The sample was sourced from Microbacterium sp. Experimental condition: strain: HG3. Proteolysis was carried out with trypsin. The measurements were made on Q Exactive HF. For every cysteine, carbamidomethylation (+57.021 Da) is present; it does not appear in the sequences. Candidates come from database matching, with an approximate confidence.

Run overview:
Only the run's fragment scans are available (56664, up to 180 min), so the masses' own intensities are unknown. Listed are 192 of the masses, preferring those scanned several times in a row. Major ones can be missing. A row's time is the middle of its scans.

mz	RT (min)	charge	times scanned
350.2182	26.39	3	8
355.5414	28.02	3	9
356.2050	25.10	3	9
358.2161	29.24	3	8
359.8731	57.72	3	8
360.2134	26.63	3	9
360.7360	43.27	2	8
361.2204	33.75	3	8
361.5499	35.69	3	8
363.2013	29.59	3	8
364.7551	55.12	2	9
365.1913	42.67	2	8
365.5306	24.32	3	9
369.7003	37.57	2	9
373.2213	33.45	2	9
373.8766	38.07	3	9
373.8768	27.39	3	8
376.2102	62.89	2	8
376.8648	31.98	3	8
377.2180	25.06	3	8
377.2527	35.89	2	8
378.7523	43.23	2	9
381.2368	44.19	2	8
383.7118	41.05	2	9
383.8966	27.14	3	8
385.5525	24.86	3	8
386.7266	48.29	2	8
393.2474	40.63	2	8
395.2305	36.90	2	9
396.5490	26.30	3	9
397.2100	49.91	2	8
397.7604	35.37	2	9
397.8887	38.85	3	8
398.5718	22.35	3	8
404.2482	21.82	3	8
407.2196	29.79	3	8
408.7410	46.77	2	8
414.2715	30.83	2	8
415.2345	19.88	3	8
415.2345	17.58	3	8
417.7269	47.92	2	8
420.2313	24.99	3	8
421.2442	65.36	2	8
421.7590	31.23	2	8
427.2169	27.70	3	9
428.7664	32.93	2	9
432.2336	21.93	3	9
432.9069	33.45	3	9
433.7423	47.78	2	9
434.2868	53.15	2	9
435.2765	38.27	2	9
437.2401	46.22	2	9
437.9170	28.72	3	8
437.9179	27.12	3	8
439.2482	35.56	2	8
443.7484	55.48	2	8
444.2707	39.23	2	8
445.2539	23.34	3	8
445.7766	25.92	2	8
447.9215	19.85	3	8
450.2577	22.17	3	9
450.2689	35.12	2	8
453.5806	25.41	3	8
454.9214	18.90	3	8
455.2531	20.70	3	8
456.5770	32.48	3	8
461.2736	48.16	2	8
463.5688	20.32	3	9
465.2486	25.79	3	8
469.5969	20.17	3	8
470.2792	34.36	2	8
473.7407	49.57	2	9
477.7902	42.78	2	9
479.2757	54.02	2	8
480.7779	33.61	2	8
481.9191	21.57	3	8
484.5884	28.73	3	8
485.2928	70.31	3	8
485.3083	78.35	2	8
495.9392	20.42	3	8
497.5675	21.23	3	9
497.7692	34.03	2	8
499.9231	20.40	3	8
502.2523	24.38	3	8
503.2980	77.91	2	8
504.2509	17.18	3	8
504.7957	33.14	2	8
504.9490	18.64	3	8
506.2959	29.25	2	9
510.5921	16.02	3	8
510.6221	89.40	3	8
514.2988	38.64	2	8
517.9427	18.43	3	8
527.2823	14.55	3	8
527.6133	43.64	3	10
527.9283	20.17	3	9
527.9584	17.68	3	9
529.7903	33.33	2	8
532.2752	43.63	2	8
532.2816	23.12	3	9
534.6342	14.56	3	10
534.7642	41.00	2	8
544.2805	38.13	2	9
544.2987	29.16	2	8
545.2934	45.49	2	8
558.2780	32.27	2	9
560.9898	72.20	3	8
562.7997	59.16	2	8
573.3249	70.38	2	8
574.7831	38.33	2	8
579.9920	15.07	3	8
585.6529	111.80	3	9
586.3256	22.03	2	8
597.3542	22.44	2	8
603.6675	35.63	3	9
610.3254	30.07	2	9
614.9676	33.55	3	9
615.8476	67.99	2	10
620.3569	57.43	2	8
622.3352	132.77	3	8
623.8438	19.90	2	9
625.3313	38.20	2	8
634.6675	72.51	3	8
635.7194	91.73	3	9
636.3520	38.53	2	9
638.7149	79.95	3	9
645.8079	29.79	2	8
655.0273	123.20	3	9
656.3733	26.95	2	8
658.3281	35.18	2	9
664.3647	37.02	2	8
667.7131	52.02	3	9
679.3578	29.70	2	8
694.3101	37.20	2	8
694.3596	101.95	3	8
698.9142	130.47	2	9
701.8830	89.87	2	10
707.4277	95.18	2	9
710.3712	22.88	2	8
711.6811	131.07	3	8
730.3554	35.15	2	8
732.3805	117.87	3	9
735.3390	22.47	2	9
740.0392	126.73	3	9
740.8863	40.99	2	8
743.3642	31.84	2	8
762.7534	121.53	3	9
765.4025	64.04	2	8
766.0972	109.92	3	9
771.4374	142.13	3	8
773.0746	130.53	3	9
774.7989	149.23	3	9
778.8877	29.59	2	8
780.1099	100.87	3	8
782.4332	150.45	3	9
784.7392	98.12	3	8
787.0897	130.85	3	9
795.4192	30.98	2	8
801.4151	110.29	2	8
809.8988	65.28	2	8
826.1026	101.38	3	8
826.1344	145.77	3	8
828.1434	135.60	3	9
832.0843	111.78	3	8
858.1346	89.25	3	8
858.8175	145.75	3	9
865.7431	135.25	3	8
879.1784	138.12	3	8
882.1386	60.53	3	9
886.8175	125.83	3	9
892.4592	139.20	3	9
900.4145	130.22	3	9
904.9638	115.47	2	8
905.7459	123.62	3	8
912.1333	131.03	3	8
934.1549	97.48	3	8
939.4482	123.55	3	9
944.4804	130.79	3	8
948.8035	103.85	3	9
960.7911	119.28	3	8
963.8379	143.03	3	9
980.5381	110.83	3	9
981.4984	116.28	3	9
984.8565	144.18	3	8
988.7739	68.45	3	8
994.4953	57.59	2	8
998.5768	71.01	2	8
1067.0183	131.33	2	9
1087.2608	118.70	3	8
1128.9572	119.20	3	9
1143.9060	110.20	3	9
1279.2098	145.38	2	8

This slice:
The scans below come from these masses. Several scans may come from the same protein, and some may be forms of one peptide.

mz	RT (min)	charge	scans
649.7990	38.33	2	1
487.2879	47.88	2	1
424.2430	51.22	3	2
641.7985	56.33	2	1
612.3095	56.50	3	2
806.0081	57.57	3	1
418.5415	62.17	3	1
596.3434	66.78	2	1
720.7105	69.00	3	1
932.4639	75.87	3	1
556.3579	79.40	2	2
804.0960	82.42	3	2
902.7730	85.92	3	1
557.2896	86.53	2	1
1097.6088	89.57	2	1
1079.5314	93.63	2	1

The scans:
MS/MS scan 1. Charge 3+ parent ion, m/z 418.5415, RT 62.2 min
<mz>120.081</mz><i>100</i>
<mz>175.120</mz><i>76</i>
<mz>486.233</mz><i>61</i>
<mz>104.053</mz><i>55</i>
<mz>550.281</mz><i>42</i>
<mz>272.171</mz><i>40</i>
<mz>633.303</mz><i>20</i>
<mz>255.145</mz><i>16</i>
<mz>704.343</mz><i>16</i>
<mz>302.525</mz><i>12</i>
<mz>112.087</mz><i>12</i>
Peak assignments:
- imm(F), 120.081
- y1, 175.120
- b4, 486.233
- imm(M), 104.053
- y4, 550.281
- y2, 272.171
- b5, 633.303
- y2-17, 255.145
- b6, 704.343
- imm(R-17), 112.087
Match: DRVDFAMFPR
Posterior probability: 99%
Alternative assignments: n/a

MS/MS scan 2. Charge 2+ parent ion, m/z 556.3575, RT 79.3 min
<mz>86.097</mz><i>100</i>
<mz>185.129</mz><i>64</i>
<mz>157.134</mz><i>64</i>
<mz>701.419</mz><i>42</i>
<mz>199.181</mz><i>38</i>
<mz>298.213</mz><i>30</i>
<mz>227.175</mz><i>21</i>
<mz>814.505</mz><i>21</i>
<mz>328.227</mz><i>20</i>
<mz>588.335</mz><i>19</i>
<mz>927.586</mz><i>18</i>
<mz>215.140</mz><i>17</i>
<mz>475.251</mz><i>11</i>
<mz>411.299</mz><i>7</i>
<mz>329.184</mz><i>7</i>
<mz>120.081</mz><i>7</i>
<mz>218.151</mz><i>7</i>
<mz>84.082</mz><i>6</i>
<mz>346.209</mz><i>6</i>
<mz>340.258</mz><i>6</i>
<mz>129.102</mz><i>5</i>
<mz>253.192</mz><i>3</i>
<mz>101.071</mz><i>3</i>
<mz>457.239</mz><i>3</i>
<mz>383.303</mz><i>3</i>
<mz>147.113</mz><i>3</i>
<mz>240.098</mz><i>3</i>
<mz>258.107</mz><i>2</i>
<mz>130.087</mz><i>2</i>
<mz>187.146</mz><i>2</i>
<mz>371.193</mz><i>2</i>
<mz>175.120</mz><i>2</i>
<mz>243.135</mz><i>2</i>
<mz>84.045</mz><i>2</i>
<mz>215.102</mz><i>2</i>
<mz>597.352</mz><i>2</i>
Peak assignments:
- imm(L/I), 86.097
- b2, 185.129
- a2, 157.134
- y6, 701.419
- internal IL-28, 199.181
- b3, 298.213
- internal IL, 227.175
- y7, 814.505
- y5, 588.335
- y8, 927.586
- internal LE-28, 215.140
- y4, 475.251
- b4, 411.299
- y3-17, 329.184
- y2, 218.151
- imm(K-17), 84.082
- y3, 346.209
- internal ILI, 340.258
- y1-18, 129.102
- imm(Q), 101.071
- y4-18, 457.239
- a4, 383.303
- y1, 147.113
- internal EQ-18, 240.098
- internal EQ, 258.107
- y1-17, 130.087
- internal LEQ, 371.193
- internal LE, 243.135
- imm(E-18), 84.045
Match: AILILLEQAK
Posterior probability: 99%
Alternative assignments: n/a

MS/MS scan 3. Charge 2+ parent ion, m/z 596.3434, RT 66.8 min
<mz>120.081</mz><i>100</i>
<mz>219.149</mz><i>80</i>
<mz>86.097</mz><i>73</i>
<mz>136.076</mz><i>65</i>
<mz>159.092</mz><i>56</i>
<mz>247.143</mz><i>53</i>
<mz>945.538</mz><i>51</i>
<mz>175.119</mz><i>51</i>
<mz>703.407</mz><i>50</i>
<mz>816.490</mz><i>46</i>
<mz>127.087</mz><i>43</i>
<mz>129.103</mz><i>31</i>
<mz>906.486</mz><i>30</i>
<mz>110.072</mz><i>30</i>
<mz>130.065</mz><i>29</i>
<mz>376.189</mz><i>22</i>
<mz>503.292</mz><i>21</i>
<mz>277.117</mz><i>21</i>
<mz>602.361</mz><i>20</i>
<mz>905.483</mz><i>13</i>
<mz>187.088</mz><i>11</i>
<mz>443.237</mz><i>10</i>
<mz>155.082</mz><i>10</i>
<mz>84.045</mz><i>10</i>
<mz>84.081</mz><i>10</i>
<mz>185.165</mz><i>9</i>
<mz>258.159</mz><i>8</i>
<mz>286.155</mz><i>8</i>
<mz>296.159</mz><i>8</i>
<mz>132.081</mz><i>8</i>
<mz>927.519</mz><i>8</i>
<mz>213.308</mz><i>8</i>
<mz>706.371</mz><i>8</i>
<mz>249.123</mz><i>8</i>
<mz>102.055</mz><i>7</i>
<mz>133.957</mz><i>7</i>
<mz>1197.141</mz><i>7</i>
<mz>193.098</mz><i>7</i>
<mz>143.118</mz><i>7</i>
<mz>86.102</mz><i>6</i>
Peak assignments:
- imm(F), 120.081
- a2, 219.149
- imm(L/I), 86.097
- b2, 247.143
- y8, 945.538
- y1, 175.119
- y6, 703.407
- y7, 816.490
- b3, 376.189
- y4, 503.292
- internal FE, 277.117
- y5, 602.361
- imm(E-18), 84.045
- y8-18, 927.519
- internal FE-28, 249.123
- imm(E), 102.055
Match: VFELTVSQIR
Posterior probability: 99%
Alternative assignments: n/a

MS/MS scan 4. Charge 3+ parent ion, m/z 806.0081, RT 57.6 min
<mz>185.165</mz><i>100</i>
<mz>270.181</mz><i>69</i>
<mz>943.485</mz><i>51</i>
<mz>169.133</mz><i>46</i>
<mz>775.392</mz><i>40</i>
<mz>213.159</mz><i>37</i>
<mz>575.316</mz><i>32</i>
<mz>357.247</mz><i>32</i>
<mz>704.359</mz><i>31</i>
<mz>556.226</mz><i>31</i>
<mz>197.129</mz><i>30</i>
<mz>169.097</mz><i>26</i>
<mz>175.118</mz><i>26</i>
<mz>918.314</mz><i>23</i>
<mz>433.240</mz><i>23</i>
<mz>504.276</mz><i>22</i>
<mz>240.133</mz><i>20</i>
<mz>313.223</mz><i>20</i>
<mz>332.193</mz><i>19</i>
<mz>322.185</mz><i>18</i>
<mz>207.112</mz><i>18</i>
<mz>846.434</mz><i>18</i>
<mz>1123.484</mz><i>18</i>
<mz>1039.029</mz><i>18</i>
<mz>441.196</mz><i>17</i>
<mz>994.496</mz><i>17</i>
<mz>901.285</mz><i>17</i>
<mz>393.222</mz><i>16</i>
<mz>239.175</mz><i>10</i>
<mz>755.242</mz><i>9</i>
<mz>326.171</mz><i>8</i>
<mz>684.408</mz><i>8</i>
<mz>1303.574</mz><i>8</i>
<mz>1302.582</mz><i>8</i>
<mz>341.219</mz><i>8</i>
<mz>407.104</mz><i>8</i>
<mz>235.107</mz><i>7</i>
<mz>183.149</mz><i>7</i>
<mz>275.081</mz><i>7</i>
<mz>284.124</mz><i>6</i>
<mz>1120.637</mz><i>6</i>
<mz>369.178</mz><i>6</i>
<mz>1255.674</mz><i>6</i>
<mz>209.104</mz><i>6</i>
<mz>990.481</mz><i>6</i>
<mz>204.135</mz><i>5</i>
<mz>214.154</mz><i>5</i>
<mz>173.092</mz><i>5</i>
Peak assignments:
- y10, 943.485
- y8, 775.392
- y6, 575.316
- y7, 704.359
- internal PVEDD, 556.226
- b7, 918.314
- y4, 433.240
- y5, 504.276
- internal PAA, 240.133
- y3, 332.193
- a2, 207.112
- y9, 846.434
- internal PVED, 441.196
- b7-17, 901.285
- b6, 755.242
- internal PVE, 326.171
- y13, 1302.582
- internal CMD, 407.104
- b2, 235.107
- internal DPA, 284.124
- internal PAAE, 369.178
Match: AYNCMDYPVEDDPAAEAATNAK
Posterior probability: 99%
Alternative assignments: n/a

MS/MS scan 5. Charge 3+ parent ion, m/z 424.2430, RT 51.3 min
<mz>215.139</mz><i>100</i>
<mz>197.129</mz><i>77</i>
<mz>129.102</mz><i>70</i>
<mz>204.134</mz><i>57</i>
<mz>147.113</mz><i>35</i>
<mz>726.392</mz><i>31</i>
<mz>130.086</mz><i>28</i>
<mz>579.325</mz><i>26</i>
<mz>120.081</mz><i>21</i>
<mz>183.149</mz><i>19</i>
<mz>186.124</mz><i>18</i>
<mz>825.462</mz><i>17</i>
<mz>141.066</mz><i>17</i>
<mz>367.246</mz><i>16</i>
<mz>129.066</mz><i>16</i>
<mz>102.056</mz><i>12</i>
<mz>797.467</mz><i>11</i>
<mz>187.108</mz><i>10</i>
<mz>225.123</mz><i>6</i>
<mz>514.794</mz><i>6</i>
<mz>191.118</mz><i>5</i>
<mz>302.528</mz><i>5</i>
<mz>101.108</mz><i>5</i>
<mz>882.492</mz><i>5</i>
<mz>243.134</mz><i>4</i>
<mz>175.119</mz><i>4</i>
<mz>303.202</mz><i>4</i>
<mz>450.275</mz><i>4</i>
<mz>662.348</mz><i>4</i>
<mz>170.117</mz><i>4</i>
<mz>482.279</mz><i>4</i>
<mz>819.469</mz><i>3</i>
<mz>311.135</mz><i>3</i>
Peak assignments:
- a2, 215.139
- y1-18, 129.102
- y2, 204.134
- y1, 147.113
- internal PIRPDF, 726.392
- y1-17, 130.086
- internal PIRPD, 579.325
- imm(F), 120.081
- y2-18, 186.124
- internal PIR, 367.246
- a1, 102.056
- y2-17, 187.108
- b2-18, 225.123
- y9^2, 514.794
- imm(K), 101.108
- b2, 243.134
- y3, 303.202
- y4, 450.275
- y6, 662.348
Match: ELPIRPDFVGK
Posterior probability: 99%
Alternative assignments: n/a

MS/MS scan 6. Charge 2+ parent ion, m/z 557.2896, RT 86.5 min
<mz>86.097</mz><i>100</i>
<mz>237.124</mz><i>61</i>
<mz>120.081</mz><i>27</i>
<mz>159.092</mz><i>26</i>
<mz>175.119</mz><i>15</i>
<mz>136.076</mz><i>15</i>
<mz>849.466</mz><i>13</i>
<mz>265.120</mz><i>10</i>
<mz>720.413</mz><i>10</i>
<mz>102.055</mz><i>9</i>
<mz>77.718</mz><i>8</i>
Peak assignments:
- imm(L/I), 86.097
- a2, 237.124
- imm(F), 120.081
- imm(W), 159.092
- y1, 175.119
- imm(Y), 136.076
- y6, 849.466
- b2, 265.120
- y5, 720.413
- imm(E), 102.055
Match: TYELWFVR
Posterior probability: 90%
Alternative assignments: n/a

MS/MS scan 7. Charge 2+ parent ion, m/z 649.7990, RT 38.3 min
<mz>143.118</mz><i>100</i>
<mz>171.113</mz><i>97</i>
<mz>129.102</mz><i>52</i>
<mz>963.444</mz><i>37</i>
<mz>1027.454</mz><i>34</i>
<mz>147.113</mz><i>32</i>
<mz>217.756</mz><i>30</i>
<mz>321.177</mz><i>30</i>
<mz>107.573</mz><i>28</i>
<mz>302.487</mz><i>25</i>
Peak assignments:
- a2, 143.118
- b2, 171.113
- y1-18, 129.102
- y9-64, 963.444
- y9, 1027.454
- y1, 147.113
- y3, 321.177
Match: GLTPM(ox)EFADSSK
Posterior probability: 90%
Alternative assignments: n/a

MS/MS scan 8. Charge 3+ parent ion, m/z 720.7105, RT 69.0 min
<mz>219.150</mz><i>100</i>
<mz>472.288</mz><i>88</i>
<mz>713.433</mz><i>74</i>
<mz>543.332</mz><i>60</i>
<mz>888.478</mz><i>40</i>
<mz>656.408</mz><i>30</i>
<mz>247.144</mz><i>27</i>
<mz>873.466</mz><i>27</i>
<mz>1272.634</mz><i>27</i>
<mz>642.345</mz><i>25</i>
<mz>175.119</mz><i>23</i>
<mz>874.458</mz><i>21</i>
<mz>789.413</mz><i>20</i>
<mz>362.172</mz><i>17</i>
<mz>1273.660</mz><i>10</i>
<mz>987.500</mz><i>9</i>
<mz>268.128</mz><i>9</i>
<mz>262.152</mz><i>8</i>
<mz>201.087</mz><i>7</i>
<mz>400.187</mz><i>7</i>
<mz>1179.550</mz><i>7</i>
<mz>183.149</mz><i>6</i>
Peak assignments:
- a2, 219.150
- y4, 472.288
- y7, 713.433
- y5, 543.332
- b8, 888.478
- y6, 656.408
- b2, 247.144
- y8, 873.466
- y12, 1272.634
- y1, 175.119
- b7, 789.413
- b3, 362.172
- y9, 987.500
- y2, 262.152
Match: FVDADKLVPSTNCGLAPLSR
Posterior probability: 99%
Alternative assignments: n/a

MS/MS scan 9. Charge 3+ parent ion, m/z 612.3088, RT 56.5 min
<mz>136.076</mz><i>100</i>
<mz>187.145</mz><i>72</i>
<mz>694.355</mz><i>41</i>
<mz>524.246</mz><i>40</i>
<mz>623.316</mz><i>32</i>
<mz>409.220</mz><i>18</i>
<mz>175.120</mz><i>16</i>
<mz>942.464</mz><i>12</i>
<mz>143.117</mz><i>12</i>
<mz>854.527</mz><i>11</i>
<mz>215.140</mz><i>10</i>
Peak assignments:
- imm(Y), 136.076
- a2, 187.145
- y6, 694.355
- y4, 524.246
- y5, 623.316
- y3, 409.220
- y1, 175.120
- b9, 942.464
- b2, 215.140
Match: TLLGHGFTDAQAVDAYR
Posterior probability: 90%
Alternative assignments: n/a

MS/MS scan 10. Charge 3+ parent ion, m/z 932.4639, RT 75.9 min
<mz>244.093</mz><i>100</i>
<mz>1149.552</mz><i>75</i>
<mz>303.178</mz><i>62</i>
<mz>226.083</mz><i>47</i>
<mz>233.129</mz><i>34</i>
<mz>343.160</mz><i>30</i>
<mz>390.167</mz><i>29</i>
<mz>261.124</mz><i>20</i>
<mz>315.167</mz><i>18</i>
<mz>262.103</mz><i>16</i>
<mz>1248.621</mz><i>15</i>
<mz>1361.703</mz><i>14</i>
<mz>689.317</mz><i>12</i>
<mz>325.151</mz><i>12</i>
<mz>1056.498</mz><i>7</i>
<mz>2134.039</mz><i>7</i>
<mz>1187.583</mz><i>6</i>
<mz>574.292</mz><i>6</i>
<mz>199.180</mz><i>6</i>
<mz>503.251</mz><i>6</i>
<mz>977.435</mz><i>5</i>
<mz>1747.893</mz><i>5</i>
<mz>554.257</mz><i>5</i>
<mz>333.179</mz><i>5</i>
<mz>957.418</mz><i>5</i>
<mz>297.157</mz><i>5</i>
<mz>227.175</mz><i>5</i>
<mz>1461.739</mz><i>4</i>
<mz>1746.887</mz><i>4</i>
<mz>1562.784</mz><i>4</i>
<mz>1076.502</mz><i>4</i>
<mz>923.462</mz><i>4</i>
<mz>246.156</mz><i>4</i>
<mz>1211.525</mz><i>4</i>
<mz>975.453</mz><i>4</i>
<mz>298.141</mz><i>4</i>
Peak assignments:
- b3-18, 244.093
- y9, 1149.552
- y2, 303.178
- internal PY-28, 233.129
- b4-18, 343.160
- internal PYE, 390.167
- internal PY, 261.124
- b3, 262.103
- y10, 1248.621
- y11, 1361.703
- internal PYELAD, 689.317
- internal PYEL, 503.251
- y16+i, 1747.893
- y16, 1746.887
- y7, 923.462
Match: SSSVPYELADGGATVLVPEKDVYDQR
Posterior probability: 90%
Alternative assignments: n/a

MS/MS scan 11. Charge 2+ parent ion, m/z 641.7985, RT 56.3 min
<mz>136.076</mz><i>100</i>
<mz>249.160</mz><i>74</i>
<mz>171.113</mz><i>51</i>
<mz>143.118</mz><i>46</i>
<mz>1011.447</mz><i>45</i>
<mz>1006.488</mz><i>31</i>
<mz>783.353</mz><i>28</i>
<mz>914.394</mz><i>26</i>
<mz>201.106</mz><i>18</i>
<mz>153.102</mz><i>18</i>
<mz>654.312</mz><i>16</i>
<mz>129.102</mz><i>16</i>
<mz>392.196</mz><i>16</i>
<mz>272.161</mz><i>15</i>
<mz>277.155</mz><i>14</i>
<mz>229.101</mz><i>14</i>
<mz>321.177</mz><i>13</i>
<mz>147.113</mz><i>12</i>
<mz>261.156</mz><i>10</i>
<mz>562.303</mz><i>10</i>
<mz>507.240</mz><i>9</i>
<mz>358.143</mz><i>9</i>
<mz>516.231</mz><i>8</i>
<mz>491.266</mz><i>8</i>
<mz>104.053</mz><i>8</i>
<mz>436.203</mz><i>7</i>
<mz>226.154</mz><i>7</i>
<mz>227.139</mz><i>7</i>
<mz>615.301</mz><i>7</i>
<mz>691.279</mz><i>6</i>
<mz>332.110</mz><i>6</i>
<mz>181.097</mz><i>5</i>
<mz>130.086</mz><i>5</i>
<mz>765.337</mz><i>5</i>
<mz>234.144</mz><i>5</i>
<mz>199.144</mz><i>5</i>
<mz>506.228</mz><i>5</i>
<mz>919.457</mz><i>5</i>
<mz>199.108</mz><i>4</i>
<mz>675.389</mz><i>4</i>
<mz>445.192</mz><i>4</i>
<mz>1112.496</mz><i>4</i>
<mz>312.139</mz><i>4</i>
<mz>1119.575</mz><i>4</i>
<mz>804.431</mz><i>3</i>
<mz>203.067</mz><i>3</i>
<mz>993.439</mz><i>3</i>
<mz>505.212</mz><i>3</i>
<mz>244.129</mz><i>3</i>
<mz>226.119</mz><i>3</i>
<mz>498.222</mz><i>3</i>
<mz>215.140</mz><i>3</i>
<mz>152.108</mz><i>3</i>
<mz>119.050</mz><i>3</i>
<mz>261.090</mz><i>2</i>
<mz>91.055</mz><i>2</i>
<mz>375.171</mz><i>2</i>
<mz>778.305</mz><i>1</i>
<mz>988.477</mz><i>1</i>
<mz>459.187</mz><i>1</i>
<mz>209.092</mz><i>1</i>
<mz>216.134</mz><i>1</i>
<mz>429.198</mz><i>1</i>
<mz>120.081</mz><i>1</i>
Against scan 7, the neutral mass is about 16.00 Da lighter. Recurring here: that scan's b2, y1 and y3. Moved by the same mass: scan 7's y9 to 1011.447.
Peak assignments:
- b2, 171.113
- a2, 143.118
- y9, 1011.447
- y7, 783.353
- y8, 914.394
- internal PM-28, 201.106
- b2-18, 153.102
- y6, 654.312
- y1-18, 129.102
- b3, 272.161
- internal PM, 229.101
- y3, 321.177
- y1, 147.113
- y5, 507.240
- internal PME, 358.143
- imm(M), 104.053
- y4, 436.203
- internal PMEFAD, 691.279
- internal TP-18, 181.097
- y1-17, 130.086
- y7-18, 765.337
- y2, 234.144
- y9^2, 506.228
- internal TP, 199.108
- y10, 1112.496
- internal DS, 203.067
- y9-18, 993.439
- internal PMEF, 505.212
- internal LT, 215.140
- internal ME, 261.090
- y2-18, 216.134
- imm(F), 120.081
Match: GLTPMEFADSSK
Posterior probability: 90%
Alternative assignments: n/a
Probably co-isolated: YLSDEIAVMNK (2+), giving y2 261.156, b2 277.155, y3 392.196, y4 491.266, y5 562.303, y6 675.389, y7 804.431, y8 919.457, y9 1006.488, y10 1119.575

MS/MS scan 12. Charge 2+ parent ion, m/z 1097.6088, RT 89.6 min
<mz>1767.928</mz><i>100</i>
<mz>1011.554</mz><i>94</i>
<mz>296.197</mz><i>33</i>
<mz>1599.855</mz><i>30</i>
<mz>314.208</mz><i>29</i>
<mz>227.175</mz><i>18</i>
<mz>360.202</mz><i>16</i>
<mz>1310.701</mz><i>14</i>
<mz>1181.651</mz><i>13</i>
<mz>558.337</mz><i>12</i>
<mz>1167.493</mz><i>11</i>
Peak assignments:
- y17, 1767.928
- y9, 1011.554
- b3-18, 296.197
- y15, 1599.855
- b3, 314.208
- b2, 227.175
- y3, 360.202
- y12, 1310.701
- y11, 1181.651
- y5, 558.337
Match: LISLPASTTEGLPENLVVANR
Posterior probability: 90%
Alternative assignments: n/a

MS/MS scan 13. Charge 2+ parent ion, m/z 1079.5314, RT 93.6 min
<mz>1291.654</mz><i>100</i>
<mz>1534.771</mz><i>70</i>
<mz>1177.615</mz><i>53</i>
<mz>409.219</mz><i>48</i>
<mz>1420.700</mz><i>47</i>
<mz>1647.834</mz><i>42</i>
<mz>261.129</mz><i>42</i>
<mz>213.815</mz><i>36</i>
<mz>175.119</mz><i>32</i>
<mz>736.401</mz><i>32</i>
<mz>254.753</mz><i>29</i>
Peak assignments:
- y12, 1291.654
- y14, 1534.771
- y11, 1177.615
- y3, 409.219
- y13, 1420.700
- y15, 1647.834
- internal LM(ox), 261.129
- y1, 175.119
- y6, 736.401
Match: YSLM(ox)LNENGGIVDDVIAYR
Posterior probability: 90%
Alternative assignments: n/a

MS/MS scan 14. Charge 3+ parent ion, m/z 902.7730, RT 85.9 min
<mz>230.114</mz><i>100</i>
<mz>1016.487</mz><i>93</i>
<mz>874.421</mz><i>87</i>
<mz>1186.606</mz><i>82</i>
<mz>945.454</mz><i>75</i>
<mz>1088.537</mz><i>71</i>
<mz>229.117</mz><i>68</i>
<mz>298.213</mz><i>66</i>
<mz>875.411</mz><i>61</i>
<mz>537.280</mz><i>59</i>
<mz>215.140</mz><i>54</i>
Peak assignments:
- internal TQ, 230.114
- y9, 1016.487
- y7, 874.421
- y11, 1186.606
- y8, 945.454
- internal EV, 229.117
- b3, 298.213
- y4, 537.280
- internal LT, 215.140
Match: LALTQLTDETAM(ox)SEVAAAAEHYAQR
Posterior probability: 90%
Alternative assignments: n/a

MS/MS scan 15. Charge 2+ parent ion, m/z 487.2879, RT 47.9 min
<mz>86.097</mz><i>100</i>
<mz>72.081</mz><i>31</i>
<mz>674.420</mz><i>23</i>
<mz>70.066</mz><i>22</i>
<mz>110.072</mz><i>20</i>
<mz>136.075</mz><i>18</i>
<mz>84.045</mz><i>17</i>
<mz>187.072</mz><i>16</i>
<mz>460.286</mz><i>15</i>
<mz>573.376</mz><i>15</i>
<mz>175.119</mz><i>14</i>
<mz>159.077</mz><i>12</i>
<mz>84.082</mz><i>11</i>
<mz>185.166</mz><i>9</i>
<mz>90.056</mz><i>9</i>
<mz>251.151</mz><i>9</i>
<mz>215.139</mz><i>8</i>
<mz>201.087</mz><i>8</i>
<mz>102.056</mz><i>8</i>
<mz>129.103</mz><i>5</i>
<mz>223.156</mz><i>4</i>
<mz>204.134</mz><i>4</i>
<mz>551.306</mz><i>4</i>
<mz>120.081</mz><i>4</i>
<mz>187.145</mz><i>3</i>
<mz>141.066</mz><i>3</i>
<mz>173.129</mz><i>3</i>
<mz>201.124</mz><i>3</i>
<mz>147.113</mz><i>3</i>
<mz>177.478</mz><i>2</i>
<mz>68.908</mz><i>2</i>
Peak assignments:
- imm(L/I), 86.097
- imm(V), 72.081
- y6, 674.420
- imm(E-18), 84.045
- b2, 187.072
- y4, 460.286
- y5, 573.376
- y1, 175.119
- a2, 159.077
- internal IT, 215.139
- imm(E), 102.056
- internal IT-28, 187.145
- internal LS-28, 173.129
- internal LS, 201.124
Match: GEITLSVVR
Posterior probability: 99%
Alternative assignments: n/a

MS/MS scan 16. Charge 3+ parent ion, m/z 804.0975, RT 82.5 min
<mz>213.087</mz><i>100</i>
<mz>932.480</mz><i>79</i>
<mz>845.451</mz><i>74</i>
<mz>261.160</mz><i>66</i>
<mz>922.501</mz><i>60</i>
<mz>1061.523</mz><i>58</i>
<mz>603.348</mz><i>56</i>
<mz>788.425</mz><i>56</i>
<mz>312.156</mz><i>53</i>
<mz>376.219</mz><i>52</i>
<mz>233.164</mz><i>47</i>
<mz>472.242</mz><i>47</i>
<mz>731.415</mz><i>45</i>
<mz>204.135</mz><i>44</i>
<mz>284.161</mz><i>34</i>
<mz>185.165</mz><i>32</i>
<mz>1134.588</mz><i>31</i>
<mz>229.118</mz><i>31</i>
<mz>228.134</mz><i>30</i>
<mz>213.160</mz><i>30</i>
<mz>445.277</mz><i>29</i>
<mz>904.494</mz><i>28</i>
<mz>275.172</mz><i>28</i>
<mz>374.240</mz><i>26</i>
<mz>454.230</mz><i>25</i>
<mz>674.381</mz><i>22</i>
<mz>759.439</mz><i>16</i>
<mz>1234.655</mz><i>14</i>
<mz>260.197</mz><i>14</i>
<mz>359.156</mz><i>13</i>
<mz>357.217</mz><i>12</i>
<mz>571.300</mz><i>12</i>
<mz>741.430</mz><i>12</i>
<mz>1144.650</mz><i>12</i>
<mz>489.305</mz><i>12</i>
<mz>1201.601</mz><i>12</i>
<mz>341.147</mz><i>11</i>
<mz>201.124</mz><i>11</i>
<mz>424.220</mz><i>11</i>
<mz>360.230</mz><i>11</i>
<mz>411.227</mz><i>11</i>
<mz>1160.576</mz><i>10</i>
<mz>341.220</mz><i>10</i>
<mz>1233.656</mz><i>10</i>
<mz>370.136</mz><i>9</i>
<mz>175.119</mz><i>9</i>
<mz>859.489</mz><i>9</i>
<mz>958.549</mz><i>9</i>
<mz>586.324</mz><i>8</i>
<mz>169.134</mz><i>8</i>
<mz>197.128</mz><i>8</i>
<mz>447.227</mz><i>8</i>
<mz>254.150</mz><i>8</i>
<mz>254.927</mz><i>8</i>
Peak assignments:
- y4, 376.219
- b4, 472.242
- y7, 731.415
- y2, 204.135
- y3, 275.172
- b4-18, 454.230
- b3, 359.156
- y7-18^2, 357.217
- b5, 571.300
- y11, 1144.650
- y5, 489.305
- b3-18, 341.147
- internal LVQ, 341.220
- y8, 859.489
- y9, 958.549
Match: DDKLVQITTDHSVVQELITAGK
Posterior probability: 99%
Alternative assignments: n/a

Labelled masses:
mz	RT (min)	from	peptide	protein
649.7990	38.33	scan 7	GLTPM(ox)EFADSSK	-
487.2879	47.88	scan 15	GEITLSVVR	Alpha/beta hydrolase (A0AAD3ZZB6)
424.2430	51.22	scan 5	ELPIRPDFVGK	pyrR
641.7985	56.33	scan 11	GLTPMEFADSSK	-
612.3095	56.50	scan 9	TLLGHGFTDAQAVDAYR	-
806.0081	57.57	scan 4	AYNCMDYPVEDDPAAEAATNAK	a variant or close relative of Alpha/beta hydrolase (A0AAD3ZZB6)
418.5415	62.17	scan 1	DRVDFAMFPR	beta-N-acetylhexosaminidase (A0AAD3X384)
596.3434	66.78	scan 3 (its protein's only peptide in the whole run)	VFELTVSQIR	Multicopper oxidase domain-containing protein (A0AAD3WZZ2) (rests on one peptide)
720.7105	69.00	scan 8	FVDADKLVPSTNCGLAPLSR	-
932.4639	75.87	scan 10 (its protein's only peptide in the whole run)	SSSVPYELADGGATVLVPEKDVYDQR	fliF (rests on one peptide)
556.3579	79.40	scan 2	AILILLEQAK	ilvA
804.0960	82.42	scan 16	DDKLVQITTDHSVVQELITAGK	-
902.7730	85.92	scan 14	LALTQLTDETAM(ox)SEVAAAAEHYAQR	-
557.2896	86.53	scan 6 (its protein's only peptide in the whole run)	TYELWFVR	Regulator of SigK (A0A4Y3QKE1) (rests on one peptide)
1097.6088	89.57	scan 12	LISLPASTTEGLPENLVVANR	-
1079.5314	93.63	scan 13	YSLM(ox)LNENGGIVDDVIAYR	-

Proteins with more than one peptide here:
- Scans 4 and 15: 2 peptides of Alpha/beta hydrolase (F6W70_03635, A0AAD3ZZB6, Microbacterium maritypicum) or of its close relatives.